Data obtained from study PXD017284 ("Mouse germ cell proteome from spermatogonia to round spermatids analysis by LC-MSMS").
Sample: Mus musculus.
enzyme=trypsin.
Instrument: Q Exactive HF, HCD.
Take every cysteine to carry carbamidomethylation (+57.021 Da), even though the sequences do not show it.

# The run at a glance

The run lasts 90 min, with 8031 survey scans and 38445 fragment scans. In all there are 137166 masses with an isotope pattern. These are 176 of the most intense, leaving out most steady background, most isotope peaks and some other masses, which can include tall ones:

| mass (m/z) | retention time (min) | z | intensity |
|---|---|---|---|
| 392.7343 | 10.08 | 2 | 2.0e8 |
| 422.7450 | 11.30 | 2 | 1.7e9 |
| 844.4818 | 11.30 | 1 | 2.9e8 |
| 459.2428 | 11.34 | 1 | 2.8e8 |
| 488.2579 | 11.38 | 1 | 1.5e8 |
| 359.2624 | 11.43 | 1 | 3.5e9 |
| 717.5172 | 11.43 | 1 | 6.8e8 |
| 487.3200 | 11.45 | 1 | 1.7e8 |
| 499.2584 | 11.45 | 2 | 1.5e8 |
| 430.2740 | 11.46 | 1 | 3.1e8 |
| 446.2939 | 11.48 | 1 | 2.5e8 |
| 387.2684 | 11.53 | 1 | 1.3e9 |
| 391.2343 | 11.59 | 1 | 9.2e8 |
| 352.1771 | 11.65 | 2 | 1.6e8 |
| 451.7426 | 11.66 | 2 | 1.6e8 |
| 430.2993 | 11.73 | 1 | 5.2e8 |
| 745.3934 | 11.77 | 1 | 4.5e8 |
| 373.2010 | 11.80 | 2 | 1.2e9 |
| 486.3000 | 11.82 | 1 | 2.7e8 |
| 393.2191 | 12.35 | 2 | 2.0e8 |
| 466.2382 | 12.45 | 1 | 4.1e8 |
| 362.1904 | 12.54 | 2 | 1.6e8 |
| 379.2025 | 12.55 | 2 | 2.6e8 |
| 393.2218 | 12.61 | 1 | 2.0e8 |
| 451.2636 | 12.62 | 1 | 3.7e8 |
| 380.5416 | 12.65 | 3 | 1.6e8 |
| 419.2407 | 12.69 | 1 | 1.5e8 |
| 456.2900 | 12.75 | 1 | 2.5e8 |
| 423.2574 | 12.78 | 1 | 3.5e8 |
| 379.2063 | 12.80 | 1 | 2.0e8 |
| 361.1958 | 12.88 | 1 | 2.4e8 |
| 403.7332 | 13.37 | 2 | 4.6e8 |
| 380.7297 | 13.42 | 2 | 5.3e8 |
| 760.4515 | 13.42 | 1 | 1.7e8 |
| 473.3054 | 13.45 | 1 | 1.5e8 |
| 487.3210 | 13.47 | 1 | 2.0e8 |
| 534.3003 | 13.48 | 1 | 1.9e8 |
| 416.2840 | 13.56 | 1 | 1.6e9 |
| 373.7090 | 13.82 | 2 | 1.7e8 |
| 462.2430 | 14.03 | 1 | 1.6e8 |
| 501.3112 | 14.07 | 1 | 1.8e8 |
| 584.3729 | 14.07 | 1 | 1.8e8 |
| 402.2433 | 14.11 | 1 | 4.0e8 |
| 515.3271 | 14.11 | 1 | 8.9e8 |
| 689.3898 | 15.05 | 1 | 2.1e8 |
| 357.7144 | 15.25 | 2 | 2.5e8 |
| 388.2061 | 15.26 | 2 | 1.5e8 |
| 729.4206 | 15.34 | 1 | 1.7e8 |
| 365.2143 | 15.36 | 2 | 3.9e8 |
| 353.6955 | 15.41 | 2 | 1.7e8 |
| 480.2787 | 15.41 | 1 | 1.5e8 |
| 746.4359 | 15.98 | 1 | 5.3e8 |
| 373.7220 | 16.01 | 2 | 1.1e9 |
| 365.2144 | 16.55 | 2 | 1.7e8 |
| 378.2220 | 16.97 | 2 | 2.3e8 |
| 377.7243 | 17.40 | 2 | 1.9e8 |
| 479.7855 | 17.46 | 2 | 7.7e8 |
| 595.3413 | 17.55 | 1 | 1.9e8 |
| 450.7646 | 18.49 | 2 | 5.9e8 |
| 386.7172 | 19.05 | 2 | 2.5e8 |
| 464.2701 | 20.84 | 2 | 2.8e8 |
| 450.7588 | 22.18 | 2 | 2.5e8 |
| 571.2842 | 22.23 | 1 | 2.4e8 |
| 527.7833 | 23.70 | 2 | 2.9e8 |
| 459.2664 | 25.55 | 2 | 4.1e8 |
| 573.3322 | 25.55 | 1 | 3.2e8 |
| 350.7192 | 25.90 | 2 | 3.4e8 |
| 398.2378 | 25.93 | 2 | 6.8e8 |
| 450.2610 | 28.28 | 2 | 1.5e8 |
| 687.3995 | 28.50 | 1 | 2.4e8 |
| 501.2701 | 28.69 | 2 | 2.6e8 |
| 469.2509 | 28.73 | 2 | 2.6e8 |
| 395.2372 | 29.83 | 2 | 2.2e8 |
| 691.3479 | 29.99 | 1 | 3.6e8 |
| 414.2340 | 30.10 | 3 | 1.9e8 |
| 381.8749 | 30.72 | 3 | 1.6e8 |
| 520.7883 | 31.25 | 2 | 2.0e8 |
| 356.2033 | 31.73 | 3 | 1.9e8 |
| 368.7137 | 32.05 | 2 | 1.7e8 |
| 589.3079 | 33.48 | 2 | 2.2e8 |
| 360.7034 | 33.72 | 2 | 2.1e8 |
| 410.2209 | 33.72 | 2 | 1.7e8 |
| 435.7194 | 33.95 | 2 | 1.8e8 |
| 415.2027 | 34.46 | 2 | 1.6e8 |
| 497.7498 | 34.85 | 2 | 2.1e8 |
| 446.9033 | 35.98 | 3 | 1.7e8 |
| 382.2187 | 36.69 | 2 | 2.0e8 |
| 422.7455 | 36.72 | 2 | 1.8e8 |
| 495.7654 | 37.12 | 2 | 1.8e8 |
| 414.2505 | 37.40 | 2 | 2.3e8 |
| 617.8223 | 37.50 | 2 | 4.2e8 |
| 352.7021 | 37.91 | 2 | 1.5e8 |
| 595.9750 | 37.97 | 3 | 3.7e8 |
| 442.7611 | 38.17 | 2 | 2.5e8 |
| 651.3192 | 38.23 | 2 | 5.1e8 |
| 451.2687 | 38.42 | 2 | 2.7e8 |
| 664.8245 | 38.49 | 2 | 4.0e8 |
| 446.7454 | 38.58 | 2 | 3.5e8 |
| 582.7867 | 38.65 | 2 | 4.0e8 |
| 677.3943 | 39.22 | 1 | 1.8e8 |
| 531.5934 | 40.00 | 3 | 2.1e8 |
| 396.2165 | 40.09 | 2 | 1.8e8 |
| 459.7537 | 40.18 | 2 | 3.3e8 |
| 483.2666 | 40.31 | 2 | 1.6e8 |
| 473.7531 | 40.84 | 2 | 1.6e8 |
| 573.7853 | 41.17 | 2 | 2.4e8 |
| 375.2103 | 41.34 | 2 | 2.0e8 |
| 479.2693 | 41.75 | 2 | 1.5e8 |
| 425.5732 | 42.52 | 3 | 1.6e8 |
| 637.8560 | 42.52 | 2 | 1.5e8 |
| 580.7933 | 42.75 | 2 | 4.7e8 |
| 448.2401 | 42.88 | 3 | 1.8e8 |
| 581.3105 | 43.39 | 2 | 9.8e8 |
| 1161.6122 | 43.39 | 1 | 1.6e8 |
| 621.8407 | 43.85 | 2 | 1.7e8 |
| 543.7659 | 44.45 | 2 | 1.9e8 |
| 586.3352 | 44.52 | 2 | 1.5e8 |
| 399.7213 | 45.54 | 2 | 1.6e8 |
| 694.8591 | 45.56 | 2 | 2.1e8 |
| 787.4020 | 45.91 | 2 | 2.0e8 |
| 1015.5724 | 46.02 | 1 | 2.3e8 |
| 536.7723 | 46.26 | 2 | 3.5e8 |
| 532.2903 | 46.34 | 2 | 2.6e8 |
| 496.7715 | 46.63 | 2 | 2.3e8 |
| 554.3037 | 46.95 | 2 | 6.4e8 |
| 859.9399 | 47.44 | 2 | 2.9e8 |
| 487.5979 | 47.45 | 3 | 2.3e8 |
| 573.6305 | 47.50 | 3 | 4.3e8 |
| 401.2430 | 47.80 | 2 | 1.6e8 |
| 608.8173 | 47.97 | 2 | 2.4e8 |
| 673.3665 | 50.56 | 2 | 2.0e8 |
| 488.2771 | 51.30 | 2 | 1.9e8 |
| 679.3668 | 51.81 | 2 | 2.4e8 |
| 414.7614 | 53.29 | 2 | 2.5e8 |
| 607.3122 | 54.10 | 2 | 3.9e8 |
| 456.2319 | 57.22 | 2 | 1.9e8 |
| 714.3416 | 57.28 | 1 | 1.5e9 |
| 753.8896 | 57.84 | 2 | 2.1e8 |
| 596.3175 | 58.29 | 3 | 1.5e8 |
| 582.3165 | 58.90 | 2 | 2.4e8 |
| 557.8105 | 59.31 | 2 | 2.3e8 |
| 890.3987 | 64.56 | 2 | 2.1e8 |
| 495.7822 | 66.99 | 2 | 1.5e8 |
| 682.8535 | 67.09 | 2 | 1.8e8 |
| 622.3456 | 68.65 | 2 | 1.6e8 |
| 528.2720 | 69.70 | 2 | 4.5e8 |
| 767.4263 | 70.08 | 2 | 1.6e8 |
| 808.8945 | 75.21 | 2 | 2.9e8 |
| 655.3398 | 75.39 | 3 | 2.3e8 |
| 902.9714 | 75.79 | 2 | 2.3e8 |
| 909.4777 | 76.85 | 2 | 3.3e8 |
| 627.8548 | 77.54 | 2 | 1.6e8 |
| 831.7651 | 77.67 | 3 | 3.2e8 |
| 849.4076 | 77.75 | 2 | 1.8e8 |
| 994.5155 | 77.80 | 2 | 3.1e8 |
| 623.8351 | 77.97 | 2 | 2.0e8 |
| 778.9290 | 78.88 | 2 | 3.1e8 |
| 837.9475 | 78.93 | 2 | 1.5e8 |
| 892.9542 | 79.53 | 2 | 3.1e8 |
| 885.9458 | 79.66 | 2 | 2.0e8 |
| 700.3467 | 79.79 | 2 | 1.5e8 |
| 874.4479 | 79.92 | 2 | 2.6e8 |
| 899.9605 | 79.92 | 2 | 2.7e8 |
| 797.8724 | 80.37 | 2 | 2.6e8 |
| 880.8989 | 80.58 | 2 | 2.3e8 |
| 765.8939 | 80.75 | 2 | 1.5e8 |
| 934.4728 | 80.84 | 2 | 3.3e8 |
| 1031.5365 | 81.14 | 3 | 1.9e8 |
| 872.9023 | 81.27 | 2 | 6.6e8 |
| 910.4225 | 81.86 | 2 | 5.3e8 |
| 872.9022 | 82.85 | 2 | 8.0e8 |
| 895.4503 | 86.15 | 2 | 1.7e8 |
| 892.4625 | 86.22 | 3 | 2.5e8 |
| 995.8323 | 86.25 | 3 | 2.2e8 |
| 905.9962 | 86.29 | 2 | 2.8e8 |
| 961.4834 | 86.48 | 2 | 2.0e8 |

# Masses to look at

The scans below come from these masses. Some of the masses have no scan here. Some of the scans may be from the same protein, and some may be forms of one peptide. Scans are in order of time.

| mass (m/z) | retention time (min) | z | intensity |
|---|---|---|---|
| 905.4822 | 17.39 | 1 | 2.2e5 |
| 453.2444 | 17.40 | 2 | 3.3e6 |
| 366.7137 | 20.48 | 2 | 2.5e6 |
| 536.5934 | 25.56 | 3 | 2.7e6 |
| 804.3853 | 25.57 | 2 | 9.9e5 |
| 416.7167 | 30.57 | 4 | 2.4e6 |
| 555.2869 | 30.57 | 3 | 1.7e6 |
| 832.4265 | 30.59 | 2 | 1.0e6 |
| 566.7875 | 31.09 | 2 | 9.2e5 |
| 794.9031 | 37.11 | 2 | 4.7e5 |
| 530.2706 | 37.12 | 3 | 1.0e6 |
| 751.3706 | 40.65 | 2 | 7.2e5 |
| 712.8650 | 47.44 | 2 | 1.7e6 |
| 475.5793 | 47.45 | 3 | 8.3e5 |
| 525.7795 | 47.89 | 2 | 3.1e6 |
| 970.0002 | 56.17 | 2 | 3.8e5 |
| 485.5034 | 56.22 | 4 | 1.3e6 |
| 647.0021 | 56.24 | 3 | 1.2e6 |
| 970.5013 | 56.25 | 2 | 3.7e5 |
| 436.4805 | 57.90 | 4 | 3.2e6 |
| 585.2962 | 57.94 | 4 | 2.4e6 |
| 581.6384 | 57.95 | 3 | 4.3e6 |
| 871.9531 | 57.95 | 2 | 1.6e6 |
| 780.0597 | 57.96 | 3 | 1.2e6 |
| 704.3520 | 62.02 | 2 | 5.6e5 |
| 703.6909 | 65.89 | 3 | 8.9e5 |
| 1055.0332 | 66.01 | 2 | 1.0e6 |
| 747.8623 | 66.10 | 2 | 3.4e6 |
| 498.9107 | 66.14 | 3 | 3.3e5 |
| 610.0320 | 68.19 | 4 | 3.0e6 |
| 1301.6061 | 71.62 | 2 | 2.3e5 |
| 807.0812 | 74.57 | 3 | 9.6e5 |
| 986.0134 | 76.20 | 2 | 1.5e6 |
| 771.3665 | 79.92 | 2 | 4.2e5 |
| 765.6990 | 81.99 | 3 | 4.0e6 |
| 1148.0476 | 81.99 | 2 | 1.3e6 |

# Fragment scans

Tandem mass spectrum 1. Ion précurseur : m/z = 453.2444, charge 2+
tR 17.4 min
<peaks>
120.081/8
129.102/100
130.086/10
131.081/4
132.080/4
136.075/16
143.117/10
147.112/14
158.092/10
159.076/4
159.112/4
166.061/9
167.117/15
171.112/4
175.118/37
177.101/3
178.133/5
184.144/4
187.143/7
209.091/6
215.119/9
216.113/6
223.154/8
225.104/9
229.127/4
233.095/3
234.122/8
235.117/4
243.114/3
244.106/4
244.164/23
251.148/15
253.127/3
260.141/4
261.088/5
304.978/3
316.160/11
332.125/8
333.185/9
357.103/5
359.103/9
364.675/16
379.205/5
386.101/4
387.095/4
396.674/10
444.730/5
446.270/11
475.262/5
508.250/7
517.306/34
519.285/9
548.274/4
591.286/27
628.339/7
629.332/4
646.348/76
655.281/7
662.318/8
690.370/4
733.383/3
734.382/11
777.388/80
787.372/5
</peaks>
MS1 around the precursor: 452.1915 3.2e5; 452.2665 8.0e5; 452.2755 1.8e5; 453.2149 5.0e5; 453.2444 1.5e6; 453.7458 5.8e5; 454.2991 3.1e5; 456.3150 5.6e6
Matched peaks: {"y_1": 175.118, "y_3": 333.185, "y_4": 446.270, "y_5": 517.306, "y_6": 646.348, "y_7": 777.388, "b_2": 260.141, "y_1-NH3": 158.092, "y_2-NH3": 229.127, "y_3-NH3": 316.160, "y_6-H2O": 628.339, "b_2-NH3": 243.114, "precursor-NH3^2+": 444.730, "int. MEA": 332.125}
Sequence: KMEALSAR
Confidence in the match: high, 99%

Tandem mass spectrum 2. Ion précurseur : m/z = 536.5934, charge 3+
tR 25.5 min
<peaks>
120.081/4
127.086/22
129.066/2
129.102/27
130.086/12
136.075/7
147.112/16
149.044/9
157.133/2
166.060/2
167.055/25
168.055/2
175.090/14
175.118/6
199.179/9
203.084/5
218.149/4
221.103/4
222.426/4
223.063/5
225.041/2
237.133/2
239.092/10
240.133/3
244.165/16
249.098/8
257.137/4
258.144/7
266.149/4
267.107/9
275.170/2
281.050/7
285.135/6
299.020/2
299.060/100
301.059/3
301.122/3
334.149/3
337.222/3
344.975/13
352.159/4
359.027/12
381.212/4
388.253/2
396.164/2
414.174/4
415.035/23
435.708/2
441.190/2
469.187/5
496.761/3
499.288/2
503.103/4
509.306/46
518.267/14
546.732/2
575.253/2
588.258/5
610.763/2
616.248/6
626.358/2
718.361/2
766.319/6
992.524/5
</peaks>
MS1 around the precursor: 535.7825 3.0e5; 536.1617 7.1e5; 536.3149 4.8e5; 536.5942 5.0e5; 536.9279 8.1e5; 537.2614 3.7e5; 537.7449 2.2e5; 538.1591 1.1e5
Matched peaks: {"y_1": 147.112, "y_2": 275.170, "y_3": 388.253, "y_8": 992.524, "y_8^2+": 496.761, "b_2": 203.084, "b_4": 469.187, "b_5": 616.248, "b_7^2+": 414.174, "b_9^2+": 546.732, "b_10^2+": 610.763, "y_1-H2O": 129.102, "y_1-NH3": 130.086, "y_2-NH3": 258.144, "y_4-NH3": 499.288, "a_2": 175.090, "a_4": 441.190, "a_5": 588.258, "imm(F)": 120.081}
Sequence: AMEHFPNHQQLQK
Confidence in the match: high, 99%

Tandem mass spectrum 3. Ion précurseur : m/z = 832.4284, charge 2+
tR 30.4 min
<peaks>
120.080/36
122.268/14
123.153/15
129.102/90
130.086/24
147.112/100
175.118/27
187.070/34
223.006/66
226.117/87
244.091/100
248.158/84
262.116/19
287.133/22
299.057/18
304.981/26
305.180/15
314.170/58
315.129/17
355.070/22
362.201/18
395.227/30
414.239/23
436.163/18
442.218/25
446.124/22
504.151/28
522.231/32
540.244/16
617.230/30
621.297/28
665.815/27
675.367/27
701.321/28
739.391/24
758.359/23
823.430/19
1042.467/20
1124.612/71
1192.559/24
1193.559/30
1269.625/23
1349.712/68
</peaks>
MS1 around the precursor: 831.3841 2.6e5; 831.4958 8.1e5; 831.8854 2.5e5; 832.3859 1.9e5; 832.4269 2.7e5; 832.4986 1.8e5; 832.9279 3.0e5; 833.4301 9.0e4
Matched peaks: {"y_1": 147.112, "y_2": 248.158, "y_3": 395.227, "y_9": 1124.612, "y_11": 1349.712, "y_11^2+": 675.367, "y_13^2+": 739.391, "b_2": 187.070, "b_3": 244.091, "b_4": 315.129, "b_6": 540.244, "b_12": 1269.625, "y_1-H2O": 129.102, "y_1-NH3": 130.086, "b_6-H2O": 522.231, "a_4": 287.133, "precursor-H2O^2+": 823.430, "int. PQ": 226.117, "imm(F)": 120.080}
Sequence: ADGAPQPLRPEHFTK
Confidence in the match: high, 99%

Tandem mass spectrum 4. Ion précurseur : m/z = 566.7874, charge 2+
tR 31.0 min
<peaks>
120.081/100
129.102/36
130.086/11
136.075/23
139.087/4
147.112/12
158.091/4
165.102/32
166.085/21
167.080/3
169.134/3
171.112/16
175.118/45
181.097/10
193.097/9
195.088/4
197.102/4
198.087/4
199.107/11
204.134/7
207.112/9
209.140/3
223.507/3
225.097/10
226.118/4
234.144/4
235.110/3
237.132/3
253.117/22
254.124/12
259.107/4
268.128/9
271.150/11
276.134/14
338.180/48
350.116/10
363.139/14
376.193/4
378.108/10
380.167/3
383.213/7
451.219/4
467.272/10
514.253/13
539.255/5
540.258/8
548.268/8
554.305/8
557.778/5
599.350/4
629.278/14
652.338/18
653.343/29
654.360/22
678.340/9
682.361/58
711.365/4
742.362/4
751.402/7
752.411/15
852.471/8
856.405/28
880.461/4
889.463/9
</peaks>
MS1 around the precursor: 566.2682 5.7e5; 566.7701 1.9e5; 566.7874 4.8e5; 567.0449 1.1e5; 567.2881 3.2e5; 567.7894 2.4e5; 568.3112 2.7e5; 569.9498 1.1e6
Matched peaks: {"y_1": 166.085, "y_2": 253.117, "y_4": 451.219, "b_2": 271.150, "b_4": 467.272, "b_5": 554.305, "b_6": 682.361, "b_8": 880.461, "y_2-H2O": 235.110, "b_2-NH3": 254.124, "a_8": 852.471, "precursor-H2O^2+": 557.778, "imm(F)": 120.081}
Sequence: NRPVSQPTSF
Confidence in the match: high, 99%

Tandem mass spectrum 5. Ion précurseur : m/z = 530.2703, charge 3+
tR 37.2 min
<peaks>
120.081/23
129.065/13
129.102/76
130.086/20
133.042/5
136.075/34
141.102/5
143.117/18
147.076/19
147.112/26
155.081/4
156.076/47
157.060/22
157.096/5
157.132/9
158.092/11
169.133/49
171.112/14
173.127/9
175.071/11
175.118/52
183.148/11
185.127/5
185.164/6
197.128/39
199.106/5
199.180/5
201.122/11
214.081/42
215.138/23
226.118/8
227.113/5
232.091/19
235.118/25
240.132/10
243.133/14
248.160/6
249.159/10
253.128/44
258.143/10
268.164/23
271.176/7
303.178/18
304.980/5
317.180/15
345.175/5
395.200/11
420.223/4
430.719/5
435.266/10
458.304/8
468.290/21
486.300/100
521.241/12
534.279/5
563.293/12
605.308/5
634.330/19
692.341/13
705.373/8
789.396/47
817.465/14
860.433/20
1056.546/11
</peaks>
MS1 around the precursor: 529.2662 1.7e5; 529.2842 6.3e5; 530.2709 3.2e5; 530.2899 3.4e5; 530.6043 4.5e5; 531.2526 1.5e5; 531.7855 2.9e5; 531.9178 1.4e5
Matched peaks: {"y_1": 156.076, "y_2": 227.113, "y_5": 534.279, "y_6": 605.308, "y_7": 692.341, "y_8": 789.396, "y_8^2+": 395.200, "y_9": 860.433, "y_9^2+": 430.719, "y_11": 1056.546, "b_2": 175.071, "b_3": 232.091, "b_4": 345.175, "b_2-H2O": 157.060, "b_3-H2O": 214.081, "a_2": 147.076, "a_4": 317.180, "int. SGL-H2O": 240.132, "int. SGL": 258.143, "int. PVA": 268.164, "int. PSAGHL": 563.293}
Sequence: SSGLSTPVAPSAGHLAH
Confidence in the match: high, 99%

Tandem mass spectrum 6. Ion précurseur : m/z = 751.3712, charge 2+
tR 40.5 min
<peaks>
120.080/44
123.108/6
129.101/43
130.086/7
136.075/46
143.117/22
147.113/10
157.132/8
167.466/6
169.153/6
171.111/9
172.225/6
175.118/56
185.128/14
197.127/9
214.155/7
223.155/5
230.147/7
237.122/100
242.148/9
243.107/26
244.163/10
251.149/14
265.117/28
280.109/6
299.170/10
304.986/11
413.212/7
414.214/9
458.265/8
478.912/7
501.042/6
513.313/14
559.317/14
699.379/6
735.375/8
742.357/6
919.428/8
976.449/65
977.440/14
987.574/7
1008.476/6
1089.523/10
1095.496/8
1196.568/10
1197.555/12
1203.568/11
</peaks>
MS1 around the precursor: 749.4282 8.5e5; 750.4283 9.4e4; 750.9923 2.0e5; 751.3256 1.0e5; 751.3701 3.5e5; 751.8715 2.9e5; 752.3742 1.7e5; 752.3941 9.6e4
Matched peaks: {"y_1": 175.118, "y_4": 458.265, "y_5": 559.317, "y_8": 919.428, "y_9": 976.449, "y_10": 1089.523, "y_11": 1203.568, "b_2": 171.111, "b_3": 299.170, "b_4": 413.212, "a_2": 143.117, "precursor-H2O^2+": 742.357}
Sequence: AVQNIGNMDTPVSR
Confidence in the match: high, 99%

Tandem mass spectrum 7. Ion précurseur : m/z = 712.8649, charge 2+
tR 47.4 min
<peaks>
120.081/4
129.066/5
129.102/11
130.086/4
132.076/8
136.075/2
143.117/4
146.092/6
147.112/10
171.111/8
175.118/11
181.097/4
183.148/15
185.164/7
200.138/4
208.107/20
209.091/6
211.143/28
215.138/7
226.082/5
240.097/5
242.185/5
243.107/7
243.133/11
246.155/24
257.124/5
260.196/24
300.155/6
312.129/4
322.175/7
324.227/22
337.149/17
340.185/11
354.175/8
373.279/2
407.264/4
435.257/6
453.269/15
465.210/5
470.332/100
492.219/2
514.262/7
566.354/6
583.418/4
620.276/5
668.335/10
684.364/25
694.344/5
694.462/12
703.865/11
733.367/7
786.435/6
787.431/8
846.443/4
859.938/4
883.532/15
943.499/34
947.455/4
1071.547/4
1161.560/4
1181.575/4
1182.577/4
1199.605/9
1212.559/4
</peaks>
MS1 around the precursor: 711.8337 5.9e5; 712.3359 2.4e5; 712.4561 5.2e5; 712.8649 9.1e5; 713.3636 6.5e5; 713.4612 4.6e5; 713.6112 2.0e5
Matched peaks: {"y_1": 175.118, "y_2": 246.155, "y_4": 492.219, "y_5": 620.276, "y_6": 733.367, "y_7": 846.443, "y_8": 943.499, "y_9": 1071.547, "y_10": 1199.605, "b_3": 354.175, "y_10-NH3": 1182.577, "b_2-H2O": 208.107, "b_2-NH3": 209.091, "b_3-NH3": 337.149, "b_4-NH3": 465.210, "b_7-H2O": 787.431, "b_10-H2O": 1161.560, "precursor-H2O^2+": 703.865, "int. PLL": 324.227}
Sequence: QPQQPLLQMDAR
Confidence in the match: high, 99%

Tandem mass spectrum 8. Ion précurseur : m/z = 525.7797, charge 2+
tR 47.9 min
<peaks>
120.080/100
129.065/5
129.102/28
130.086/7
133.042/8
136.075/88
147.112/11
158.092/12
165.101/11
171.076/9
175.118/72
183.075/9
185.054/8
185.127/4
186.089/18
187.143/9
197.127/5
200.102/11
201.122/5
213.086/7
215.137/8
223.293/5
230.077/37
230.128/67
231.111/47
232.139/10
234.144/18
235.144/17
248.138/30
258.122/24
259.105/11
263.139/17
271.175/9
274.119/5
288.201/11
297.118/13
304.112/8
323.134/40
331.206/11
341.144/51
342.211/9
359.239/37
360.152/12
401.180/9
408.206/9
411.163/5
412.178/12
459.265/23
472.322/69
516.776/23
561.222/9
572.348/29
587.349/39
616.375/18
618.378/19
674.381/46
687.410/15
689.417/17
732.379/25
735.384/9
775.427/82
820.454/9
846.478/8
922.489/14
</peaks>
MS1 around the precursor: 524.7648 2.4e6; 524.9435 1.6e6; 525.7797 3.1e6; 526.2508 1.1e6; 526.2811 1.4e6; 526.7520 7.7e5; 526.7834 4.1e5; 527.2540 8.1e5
Matched peaks: {"y_1": 175.118, "y_2": 288.201, "y_3": 359.239, "y_4": 472.322, "y_5": 587.349, "y_6": 674.381, "y_7": 775.427, "y_8": 922.489, "y_1-NH3": 158.092, "y_2-NH3": 271.175, "y_3-NH3": 342.211, "b_2-H2O": 258.122, "b_2-NH3": 259.105, "b_3-NH3": 360.152, "a_2": 248.138, "precursor-H2O^2+": 516.776, "int. IA": 185.127, "int. TSD": 304.112, "imm(F)": 120.080}
Sequence: QFTSDIALR
Confidence in the match: high, 99%

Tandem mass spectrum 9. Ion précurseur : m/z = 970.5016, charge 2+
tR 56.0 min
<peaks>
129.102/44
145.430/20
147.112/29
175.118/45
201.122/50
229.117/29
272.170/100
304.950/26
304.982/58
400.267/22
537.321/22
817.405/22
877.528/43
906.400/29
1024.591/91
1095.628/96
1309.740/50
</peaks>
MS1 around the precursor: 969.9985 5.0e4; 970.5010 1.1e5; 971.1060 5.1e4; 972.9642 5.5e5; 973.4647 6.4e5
Matched peaks: {"y_1": 175.118, "y_2": 272.170, "y_3": 400.267, "y_4": 537.321, "y_7": 877.528, "y_8": 1024.591, "y_9": 1095.628, "y_11": 1309.740, "b_2": 229.117, "a_2": 201.122}
Sequence: DLSDAQDVAFVQLHKPR with an M+1 precursor
Confidence in the match: high, 99%

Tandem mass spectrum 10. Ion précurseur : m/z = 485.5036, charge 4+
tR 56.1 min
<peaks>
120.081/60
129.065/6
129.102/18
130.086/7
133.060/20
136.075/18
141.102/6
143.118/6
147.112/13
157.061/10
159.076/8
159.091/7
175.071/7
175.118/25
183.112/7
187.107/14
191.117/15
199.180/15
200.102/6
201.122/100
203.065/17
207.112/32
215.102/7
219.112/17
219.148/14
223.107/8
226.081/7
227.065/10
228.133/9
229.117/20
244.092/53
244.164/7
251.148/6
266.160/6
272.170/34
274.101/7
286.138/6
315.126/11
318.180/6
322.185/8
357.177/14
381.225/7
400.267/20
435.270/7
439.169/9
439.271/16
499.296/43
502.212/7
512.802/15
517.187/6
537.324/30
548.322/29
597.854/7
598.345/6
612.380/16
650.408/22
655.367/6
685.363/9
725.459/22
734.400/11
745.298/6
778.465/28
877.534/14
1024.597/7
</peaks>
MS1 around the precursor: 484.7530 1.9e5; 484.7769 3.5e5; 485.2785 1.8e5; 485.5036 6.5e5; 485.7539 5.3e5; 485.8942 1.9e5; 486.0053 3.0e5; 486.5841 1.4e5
Matched peaks: {"y_1": 175.118, "y_2": 272.170, "y_3": 400.267, "y_4": 537.324, "y_5": 650.408, "y_6": 778.465, "y_7": 877.534, "y_7^2+": 439.271, "y_8": 1024.597, "y_8^2+": 512.802, "y_9^2+": 548.322, "y_10^2+": 597.854, "y_11^2+": 655.367, "b_2": 229.117, "b_5": 502.212, "b_7": 745.298, "y_6-NH3^2+": 381.225, "a_2": 201.122, "int. SD-CO": 175.071, "int. DV-CO": 187.107, "int. AF-CO": 191.117, "int. AQ": 200.102, "int. SD": 203.065, "int. DV": 215.102, "int. AF": 219.112, "int. VQ": 228.133, "int. QD": 244.092, "int. LH": 251.148, "int. HK": 266.160, "int. SDA": 274.101, "int. DVA": 286.138, "int. DAQ": 315.126, "int. VAF": 318.180, "imm(F)": 120.081}
Sequence: DLSDAQDVAFVQLHKPR
Confidence in the match: high, 99%

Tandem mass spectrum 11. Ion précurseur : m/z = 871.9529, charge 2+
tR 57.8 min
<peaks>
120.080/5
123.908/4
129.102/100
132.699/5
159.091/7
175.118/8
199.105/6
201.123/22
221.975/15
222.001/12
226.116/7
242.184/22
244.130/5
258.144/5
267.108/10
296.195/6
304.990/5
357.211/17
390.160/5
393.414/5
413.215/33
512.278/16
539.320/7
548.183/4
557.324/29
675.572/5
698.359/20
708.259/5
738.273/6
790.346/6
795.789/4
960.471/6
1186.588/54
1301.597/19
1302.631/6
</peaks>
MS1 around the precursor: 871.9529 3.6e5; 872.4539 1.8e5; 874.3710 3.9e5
Matched peaks: {"y_3": 413.215, "y_4": 512.278, "y_5": 698.359, "y_9": 1186.588, "y_10": 1301.597, "b_2": 201.123, "b_5": 557.324, "y_1-H2O": 129.102, "y_2-H2O": 258.144, "b_3-H2O": 296.195, "b_5-H2O": 539.320, "int. LK": 242.184, "int. KD": 244.130, "int. HE": 267.108, "int. LKD": 357.211, "imm(W)": 159.091}
Sequence: LSLKDPEYVWVHEK
Confidence in the match: fairly high, 90%

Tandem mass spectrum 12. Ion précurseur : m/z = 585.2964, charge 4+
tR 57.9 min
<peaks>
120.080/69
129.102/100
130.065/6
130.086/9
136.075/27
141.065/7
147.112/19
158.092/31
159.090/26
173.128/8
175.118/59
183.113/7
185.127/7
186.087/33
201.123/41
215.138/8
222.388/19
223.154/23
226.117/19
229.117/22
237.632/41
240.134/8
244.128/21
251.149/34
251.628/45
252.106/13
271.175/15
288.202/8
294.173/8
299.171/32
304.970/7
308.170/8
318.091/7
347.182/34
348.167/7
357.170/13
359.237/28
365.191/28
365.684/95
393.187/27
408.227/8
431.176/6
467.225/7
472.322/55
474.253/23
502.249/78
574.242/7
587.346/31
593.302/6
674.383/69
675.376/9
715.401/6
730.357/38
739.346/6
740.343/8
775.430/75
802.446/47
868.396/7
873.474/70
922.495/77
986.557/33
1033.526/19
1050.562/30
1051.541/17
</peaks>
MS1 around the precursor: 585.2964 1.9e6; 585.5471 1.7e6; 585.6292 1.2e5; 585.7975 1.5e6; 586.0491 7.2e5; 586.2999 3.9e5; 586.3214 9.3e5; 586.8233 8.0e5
Compared with scan 8, this peptide measures about 1287.61 Da heavier. The peaks in common include that scan's y_1, y_2, y_3, y_4, y_5, y_6, y_7 and y_8.
Matched peaks: {"y_1": 175.118, "y_2": 288.202, "y_3": 359.237, "y_4": 472.322, "y_5": 587.346, "y_6": 674.383, "y_7": 775.430, "y_8": 922.495, "y_9": 1050.562, "b_2": 251.149, "b_3": 365.191, "b_4": 502.249, "b_4^2+": 251.628, "b_5^2+": 308.170, "b_6": 730.357, "b_6^2+": 365.684, "b_6^3+": 244.128, "y_1-NH3": 158.092, "y_2-NH3": 271.175, "y_9-NH3": 1033.526, "b_3-H2O": 347.182, "b_3-NH3": 348.167, "b_6-NH3^2+": 357.170, "a_2": 223.154, "a_4": 474.253, "int. IS-CO": 173.128, "int. IS-H2O": 183.113, "int. IA": 185.127, "int. IS": 201.123, "int. LD": 229.117, "int. NH": 252.106, "int. SDD": 318.091, "int. DISD": 431.176, "imm(F)": 120.080}
Sequence: HLNHLDISDDKQFTSDIALR
Confidence in the match: high, 99%

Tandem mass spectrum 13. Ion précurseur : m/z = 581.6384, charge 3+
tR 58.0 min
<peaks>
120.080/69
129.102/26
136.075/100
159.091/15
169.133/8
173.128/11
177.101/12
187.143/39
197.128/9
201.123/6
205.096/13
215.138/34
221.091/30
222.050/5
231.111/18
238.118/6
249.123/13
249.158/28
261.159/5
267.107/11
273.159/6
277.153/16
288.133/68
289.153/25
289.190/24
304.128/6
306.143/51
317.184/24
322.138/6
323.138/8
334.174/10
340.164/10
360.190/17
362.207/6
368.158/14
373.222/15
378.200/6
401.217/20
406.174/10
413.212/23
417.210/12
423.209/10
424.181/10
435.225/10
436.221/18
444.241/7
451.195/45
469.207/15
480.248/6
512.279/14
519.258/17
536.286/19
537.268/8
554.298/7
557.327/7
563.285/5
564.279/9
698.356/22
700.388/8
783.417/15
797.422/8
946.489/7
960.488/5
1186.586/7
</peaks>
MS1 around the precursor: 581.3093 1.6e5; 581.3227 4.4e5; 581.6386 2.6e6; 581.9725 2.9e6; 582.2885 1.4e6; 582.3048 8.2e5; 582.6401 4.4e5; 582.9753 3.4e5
Same neutral mass as scan 11, in a different charge state and at about the same time. Shared peaks include scan 11's b_2, b_5, y_3, y_4, y_5 and y_9.
Matched peaks: {"y_3": 413.212, "y_4": 512.279, "y_5": 698.356, "y_6": 797.422, "y_7": 960.488, "y_9": 1186.586, "b_2": 201.123, "b_5": 557.327, "b_7": 783.417, "b_8": 946.489, "y_1-H2O": 129.102, "a_2": 173.128, "int. WVH": 423.209, "int. SLKD": 444.241, "imm(Y)": 136.075, "imm(W)": 159.091}
Sequence: LSLKDPEYVWVHEK
Confidence in the match: high, 99%

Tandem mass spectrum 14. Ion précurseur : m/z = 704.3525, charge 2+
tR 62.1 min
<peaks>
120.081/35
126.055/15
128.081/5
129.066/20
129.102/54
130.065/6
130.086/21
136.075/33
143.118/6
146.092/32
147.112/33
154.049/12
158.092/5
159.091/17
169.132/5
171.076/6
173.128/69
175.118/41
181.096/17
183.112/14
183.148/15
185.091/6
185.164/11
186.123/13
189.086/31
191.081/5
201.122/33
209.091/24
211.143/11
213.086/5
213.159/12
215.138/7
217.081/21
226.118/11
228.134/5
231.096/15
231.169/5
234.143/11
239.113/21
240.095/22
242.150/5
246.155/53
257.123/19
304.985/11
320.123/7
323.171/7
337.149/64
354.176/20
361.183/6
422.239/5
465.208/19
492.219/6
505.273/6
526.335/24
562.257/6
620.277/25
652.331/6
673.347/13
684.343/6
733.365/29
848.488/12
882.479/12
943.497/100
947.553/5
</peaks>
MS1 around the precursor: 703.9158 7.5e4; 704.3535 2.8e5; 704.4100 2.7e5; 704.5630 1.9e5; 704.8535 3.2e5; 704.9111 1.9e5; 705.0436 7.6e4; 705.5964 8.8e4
Against scan 7, the neutral mass is about 17.02 Da lighter. The peaks in common include that scan's y_1, y_2, y_4, y_5, y_6 and y_8. Moved by the same mass: that scan's b_3 to 337.149.
Matched peaks: {"y_1": 175.118, "y_2": 246.155, "y_3": 361.183, "y_4": 492.219, "y_5": 620.277, "y_6": 733.365, "y_8": 943.497, "b_2": 209.091, "b_3": 337.149, "b_4": 465.208, "b_5": 562.257, "y_1-NH3": 158.092, "b_2-H2O": 191.081, "b_3-NH3": 320.123, "a_2": 181.096, "int. PQQ": 354.176}
Sequence: [Gln->pyro-Glu]-QPQQPLLQMDAR
Confidence in the match: high, 99%

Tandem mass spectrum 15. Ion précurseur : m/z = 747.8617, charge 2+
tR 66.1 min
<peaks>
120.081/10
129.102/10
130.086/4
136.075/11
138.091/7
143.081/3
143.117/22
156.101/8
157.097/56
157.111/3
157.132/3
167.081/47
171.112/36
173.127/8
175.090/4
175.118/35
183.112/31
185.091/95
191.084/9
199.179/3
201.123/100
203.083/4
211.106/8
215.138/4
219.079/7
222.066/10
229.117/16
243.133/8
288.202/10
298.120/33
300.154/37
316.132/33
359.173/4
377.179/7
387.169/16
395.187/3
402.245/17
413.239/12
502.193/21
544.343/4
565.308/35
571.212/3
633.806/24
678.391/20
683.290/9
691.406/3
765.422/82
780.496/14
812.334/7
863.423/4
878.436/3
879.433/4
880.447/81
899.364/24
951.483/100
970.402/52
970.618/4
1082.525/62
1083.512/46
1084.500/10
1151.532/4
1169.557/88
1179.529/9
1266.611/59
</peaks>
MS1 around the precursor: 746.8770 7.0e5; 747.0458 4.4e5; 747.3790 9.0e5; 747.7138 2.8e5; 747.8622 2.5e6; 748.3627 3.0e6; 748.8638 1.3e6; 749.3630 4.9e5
Matched peaks: {"y_1": 175.118, "y_2": 288.202, "y_3": 402.245, "y_4": 565.308, "y_5": 678.391, "y_6": 765.422, "y_7": 880.447, "y_8": 951.483, "y_9": 1082.525, "y_10": 1169.557, "y_11": 1266.611, "y_11^2+": 633.806, "b_2": 229.117, "y_7-NH3": 863.423, "b_2-H2O": 211.106, "b_4-H2O": 395.187, "a_2": 201.123, "int. PS-CO": 157.097, "int. PS-H2O": 167.081, "int. MA-CO": 175.090, "int. PS": 185.091, "int. SM-CO": 191.084, "int. MA": 203.083, "int. SM": 219.079, "int. PSM-H2O": 298.120, "int. PSM": 316.132, "int. PSMA": 387.169, "int. PSMAD": 502.193, "imm(Y)": 136.075}
Sequence: EVPSMADSLYNIR
Confidence in the match: high, 99%

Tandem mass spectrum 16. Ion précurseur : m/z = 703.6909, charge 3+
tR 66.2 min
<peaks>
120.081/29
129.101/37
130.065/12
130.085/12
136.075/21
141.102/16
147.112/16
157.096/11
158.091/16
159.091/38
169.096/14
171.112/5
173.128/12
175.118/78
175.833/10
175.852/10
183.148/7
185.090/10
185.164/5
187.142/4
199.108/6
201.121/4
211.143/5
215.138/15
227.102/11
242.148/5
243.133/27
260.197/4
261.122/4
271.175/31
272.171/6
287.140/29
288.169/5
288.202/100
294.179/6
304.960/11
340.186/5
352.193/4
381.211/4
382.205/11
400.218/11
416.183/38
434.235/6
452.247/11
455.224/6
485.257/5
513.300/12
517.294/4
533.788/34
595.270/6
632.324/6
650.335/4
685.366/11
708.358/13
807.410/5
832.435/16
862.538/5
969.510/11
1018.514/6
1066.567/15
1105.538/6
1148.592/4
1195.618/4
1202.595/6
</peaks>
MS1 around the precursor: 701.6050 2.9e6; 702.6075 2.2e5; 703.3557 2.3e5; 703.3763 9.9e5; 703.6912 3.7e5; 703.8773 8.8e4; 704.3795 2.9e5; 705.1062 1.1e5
Matched peaks: {"y_1": 147.112, "y_2": 260.197, "y_4": 517.294, "y_5": 632.324, "y_7": 832.435, "y_8": 1018.514, "y_9": 1105.538, "y_10": 1202.595, "b_2": 169.096, "b_5": 452.247, "y_1-H2O": 129.101, "y_1-NH3": 130.085, "b_5-H2O": 434.235, "a_2": 141.102, "imm(W)": 159.091}
Sequence: APPSVPTAGQPSWSLDEQLK with an M+1 precursor
Confidence in the match: high, 99%

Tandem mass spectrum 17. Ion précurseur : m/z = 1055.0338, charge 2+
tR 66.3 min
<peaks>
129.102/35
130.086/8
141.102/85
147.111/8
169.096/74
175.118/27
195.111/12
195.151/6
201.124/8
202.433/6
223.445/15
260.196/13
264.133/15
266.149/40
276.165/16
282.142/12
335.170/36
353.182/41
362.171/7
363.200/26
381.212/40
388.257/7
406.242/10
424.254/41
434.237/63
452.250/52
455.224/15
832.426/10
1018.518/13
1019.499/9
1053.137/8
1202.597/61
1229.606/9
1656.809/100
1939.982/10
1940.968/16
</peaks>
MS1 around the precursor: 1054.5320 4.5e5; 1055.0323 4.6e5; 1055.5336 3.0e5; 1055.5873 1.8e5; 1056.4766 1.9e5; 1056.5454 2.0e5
Matched peaks: {"y_1": 147.111, "y_2": 260.196, "y_3": 388.257, "y_7": 832.426, "y_8": 1018.518, "y_10": 1202.597, "y_15": 1656.809, "y_18": 1939.982, "b_2": 169.096, "b_3": 266.149, "b_4": 353.182, "b_5": 452.250, "y_1-H2O": 129.102, "y_1-NH3": 130.086, "b_4-H2O": 335.170, "b_5-H2O": 434.237, "a_2": 141.102, "a_5": 424.254, "int. PP": 195.111, "int. SL": 201.124, "int. PPS-H2O": 264.133, "int. PPS": 282.142, "int. PPSV": 381.212, "int. PTAGQ": 455.224}
Sequence: APPSVPTAGQPSWSLDEQLK with an M+1 precursor
Confidence in the match: high, 99%

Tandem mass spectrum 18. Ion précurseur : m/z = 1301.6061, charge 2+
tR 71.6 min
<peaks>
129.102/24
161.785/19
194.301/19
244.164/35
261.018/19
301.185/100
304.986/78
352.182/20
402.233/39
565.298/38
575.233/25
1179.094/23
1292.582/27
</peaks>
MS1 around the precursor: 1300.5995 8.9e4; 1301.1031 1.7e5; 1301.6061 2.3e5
Matched peaks: {"y_2": 244.164, "y_3": 301.185, "y_4": 402.233, "y_5": 565.298, "b_5": 575.233, "y_1-H2O": 129.102}
Sequence: STDRDWETASAASSLASVAEYTGPK with an M+2 precursor
Confidence in the match: low, 60%

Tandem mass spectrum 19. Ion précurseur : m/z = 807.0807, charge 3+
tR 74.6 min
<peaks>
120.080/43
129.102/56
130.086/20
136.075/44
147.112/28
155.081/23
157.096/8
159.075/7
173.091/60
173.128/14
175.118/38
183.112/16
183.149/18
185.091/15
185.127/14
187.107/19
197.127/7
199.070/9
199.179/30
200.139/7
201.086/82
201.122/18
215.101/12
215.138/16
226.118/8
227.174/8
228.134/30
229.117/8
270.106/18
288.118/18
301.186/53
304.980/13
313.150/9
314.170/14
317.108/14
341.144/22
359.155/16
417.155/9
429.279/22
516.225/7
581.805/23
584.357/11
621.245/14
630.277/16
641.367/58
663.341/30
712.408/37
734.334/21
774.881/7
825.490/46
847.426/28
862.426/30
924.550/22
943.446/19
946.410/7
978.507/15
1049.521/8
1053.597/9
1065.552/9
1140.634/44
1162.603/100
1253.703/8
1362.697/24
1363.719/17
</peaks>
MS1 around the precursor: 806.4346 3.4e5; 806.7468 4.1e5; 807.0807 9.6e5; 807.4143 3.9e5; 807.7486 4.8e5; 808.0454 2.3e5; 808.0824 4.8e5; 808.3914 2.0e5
Matched peaks: {"y_1": 147.112, "y_3": 301.186, "y_4": 429.279, "y_10": 1065.552, "y_11": 1162.603, "y_11^2+": 581.805, "b_2": 201.086, "b_3": 314.170, "y_1-H2O": 129.102, "y_1-NH3": 130.086, "y_2-NH3": 187.107, "a_2": 173.091, "int. NSD": 317.108, "int. PSSS": 359.155, "int. PSSSDF": 621.245, "imm(F)": 120.080}
Sequence: AELNSDVDVISLPSSSDFIKPGK with an M+1 precursor
Confidence in the match: fairly high, 90%

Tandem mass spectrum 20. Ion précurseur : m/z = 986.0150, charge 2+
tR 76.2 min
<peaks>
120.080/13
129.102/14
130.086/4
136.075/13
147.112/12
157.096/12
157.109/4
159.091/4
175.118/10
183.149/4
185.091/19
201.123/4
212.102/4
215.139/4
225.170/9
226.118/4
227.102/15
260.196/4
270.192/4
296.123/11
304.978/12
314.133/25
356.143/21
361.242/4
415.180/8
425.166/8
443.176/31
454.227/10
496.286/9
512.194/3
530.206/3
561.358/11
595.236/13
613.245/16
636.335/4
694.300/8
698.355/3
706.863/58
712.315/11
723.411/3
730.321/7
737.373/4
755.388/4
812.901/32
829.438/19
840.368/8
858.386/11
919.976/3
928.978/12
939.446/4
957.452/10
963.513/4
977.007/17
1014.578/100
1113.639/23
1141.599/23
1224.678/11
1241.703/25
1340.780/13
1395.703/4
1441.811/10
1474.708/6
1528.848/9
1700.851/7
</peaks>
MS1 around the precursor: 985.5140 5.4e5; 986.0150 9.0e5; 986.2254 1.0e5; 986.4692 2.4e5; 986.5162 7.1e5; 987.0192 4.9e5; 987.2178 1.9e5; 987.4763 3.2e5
Matched peaks: {"y_1": 147.112, "y_2": 260.196, "y_3": 361.242, "y_5": 561.358, "y_9": 1014.578, "y_10": 1113.639, "y_11": 1241.703, "y_12": 1340.780, "y_13": 1441.811, "y_14": 1528.848, "b_2": 185.091, "b_3": 314.133, "b_4": 443.176, "b_5": 530.206, "b_7": 730.321, "b_8": 858.386, "b_9": 957.452, "y_1-H2O": 129.102, "y_1-NH3": 130.086, "y_11-NH3": 1224.678, "b_3-H2O": 296.123, "b_4-H2O": 425.166, "b_5-H2O": 512.194, "b_6-H2O": 613.245, "b_7-H2O": 712.315, "b_8-H2O": 840.368, "b_9-H2O": 939.446, "a_2": 157.096, "a_4": 415.180, "precursor-H2O^2+": 977.007, "int. TV": 201.123, "int. PN": 212.102, "int. LT": 215.139, "int. PE": 227.102, "int. PEE": 356.143, "int. PNLE": 454.227}
Sequence: SPEESTVQVPNLESLTLK
Confidence in the match: high, 99%

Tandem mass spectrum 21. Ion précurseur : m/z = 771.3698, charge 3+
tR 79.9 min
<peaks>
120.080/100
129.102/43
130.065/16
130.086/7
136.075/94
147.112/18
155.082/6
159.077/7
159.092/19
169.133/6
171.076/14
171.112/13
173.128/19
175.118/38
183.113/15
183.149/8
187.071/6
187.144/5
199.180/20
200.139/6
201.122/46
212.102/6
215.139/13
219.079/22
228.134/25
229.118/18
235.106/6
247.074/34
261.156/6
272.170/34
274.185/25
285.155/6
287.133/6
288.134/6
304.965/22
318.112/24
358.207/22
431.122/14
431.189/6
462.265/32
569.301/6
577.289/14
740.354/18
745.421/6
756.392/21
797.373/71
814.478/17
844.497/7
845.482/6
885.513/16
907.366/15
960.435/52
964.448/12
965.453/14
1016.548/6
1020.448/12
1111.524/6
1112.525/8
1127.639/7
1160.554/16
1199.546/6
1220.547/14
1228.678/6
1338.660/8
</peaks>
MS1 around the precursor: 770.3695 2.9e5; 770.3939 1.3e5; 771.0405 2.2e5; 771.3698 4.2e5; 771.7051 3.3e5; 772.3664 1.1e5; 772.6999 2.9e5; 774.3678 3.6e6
Matched peaks: {"y_1": 175.118, "y_2": 274.185, "y_4": 462.265, "y_5": 577.289, "y_6": 740.354, "y_7": 797.373, "y_8": 960.435, "y_10": 1160.554, "b_2": 187.071, "y_3-NH3": 358.207, "b_4-H2O": 431.122, "b_8-H2O": 907.366, "b_9-H2O": 1020.448, "b_11-H2O": 1220.547, "a_2": 159.077, "imm(Y)": 136.075}
Sequence: EGDM[Oxidation]PIHELLSLYGYDSTVR with an M+1 precursor
Confidence in the match: fairly high, 90%

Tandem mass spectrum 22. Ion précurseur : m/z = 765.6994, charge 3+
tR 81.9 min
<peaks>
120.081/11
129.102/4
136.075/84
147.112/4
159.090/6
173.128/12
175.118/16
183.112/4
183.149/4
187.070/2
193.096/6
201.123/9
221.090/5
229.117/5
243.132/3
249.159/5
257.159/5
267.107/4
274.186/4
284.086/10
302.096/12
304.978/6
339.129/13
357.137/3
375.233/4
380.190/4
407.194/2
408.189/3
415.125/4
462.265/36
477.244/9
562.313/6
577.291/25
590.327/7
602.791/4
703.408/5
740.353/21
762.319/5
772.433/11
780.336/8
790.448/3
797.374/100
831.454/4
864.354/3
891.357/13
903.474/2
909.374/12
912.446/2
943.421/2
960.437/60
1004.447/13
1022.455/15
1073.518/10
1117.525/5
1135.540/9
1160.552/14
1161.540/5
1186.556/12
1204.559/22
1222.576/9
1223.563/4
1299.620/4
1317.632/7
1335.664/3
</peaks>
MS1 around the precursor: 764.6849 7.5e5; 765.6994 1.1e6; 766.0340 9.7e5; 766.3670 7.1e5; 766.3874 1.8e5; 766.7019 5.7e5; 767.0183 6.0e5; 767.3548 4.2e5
Matched peaks: {"y_1": 175.118, "y_2": 274.186, "y_3": 375.233, "y_4": 462.265, "y_5": 577.291, "y_6": 740.353, "y_7": 797.374, "y_8": 960.437, "y_9": 1073.518, "y_10": 1160.552, "b_2": 187.070, "b_3": 302.096, "b_7": 780.336, "b_8": 909.374, "b_9": 1022.455, "b_10": 1135.540, "b_11": 1222.576, "b_12": 1335.664, "y_2-NH3": 257.159, "b_3-H2O": 284.086, "b_4-H2O": 415.125, "b_7-H2O": 762.319, "b_8-H2O": 891.357, "b_9-H2O": 1004.447, "b_10-H2O": 1117.525, "b_11-H2O": 1204.559, "int. LS-CO": 173.128, "int. LS-H2O": 183.112, "int. YG-CO": 193.096, "int. LS": 201.123, "int. YG": 221.090, "int. EL": 243.132, "int. HE": 267.107, "int. IHE": 380.190, "int. PIHE": 477.244, "int. PIHEL": 590.327, "int. PIHELL": 703.408, "imm(Y)": 136.075}
Sequence: EGDMPIHELLSLYGYDSTVR
Confidence in the match: high, 99%

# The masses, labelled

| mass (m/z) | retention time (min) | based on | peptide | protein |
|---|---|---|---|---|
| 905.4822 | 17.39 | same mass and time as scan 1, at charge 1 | KMEALSAR | Camsap1 |
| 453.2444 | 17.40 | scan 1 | KMEALSAR | Camsap1 |
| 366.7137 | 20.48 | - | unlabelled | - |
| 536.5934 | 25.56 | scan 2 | AMEHFPNHQQLQK | Zyg11b |
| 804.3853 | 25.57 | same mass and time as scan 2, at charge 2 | AMEHFPNHQQLQK | Zyg11b |
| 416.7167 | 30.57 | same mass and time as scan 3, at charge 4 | ADGAPQPLRPEHFTK | Camsap1 |
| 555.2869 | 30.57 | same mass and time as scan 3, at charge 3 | ADGAPQPLRPEHFTK | Camsap1 |
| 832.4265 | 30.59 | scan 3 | ADGAPQPLRPEHFTK | Camsap1 |
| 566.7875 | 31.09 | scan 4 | NRPVSQPTSF | Camsap1 |
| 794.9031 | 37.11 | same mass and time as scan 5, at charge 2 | SSGLSTPVAPSAGHLAH | Kank2 |
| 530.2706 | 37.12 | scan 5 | SSGLSTPVAPSAGHLAH | Kank2 |
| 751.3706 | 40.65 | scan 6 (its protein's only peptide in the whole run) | AVQNIGNMDTPVSR | Rasa4 (rests on one peptide) |
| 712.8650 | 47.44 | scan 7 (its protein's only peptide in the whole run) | QPQQPLLQMDAR | Arid3b (rests on one peptide) |
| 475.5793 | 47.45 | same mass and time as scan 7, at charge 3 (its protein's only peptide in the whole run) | QPQQPLLQMDAR | Arid3b (rests on one peptide) |
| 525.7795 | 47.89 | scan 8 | QFTSDIALR | Zyg11b |
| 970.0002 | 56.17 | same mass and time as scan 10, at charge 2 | DLSDAQDVAFVQLHKPR | Camsap1 |
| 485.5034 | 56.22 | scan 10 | DLSDAQDVAFVQLHKPR | Camsap1 |
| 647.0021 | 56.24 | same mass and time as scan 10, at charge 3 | DLSDAQDVAFVQLHKPR | Camsap1 |
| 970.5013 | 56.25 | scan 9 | DLSDAQDVAFVQLHKPR with an M+1 precursor | Camsap1 |
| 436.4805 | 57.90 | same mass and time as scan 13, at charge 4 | LSLKDPEYVWVHEK | Ddx10 |
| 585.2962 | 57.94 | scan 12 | HLNHLDISDDKQFTSDIALR | Zyg11b |
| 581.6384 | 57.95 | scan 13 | LSLKDPEYVWVHEK | Ddx10 |
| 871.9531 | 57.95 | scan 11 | LSLKDPEYVWVHEK | Ddx10 |
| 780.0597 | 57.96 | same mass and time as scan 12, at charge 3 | HLNHLDISDDKQFTSDIALR | Zyg11b |
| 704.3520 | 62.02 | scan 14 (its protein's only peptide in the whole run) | [Gln->pyro-Glu]-QPQQPLLQMDAR | Arid3b (rests on one peptide) |
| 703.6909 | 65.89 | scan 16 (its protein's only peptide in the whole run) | APPSVPTAGQPSWSLDEQLK with an M+1 precursor | Arid3b (rests on one peptide) |
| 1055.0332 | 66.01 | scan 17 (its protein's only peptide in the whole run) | APPSVPTAGQPSWSLDEQLK with an M+1 precursor | Arid3b (rests on one peptide) |
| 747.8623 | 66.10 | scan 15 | EVPSMADSLYNIR | Camsap1 |
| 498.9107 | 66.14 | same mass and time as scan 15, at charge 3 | EVPSMADSLYNIR | Camsap1 |
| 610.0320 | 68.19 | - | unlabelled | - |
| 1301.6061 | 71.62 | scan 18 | STDRDWETASAASSLASVAEYTGPK with an M+2 precursor (uncertain) | Camsap1, if the peptide is right |
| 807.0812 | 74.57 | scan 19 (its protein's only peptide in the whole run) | AELNSDVDVISLPSSSDFIKPGK with an M+1 precursor | Mcpt2 (rests on one peptide) |
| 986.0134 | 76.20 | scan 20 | SPEESTVQVPNLESLTLK | Chd8 |
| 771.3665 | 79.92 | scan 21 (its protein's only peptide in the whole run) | EGDM[Oxidation]PIHELLSLYGYDSTVR with an M+1 precursor | Mier1 (rests on one peptide) |
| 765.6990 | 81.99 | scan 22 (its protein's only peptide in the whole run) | EGDMPIHELLSLYGYDSTVR | Mier1 (rests on one peptide) |
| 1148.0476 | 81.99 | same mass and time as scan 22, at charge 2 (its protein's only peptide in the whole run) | EGDMPIHELLSLYGYDSTVR | Mier1 (rests on one peptide) |

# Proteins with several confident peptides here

- Scans 1, 3, 4, 9, 10 and 15: 5 peptides of Calmodulin-regulated spectrin-associated protein 1 (Camsap1, A2AHC3). These scans cover residues 274-286, 465-474, 894-901, 920-934 and 962-978 of its 1581 residues. Scan 18 may belong here too.
- Scans 2, 8 and 12: 3 peptides of Protein zyg-11 homolog B (Zyg11b, Q3UFS0). These scans cover residues 238-257 and 414-426 of its 744 residues.
- Scans 7, 14, 16 and 17: 2 peptides of AT-rich interactive domain-containing protein 3B (Arid3b, Q9Z1N7). These scans cover residues 15-26 and 162-181 of its 568 residues.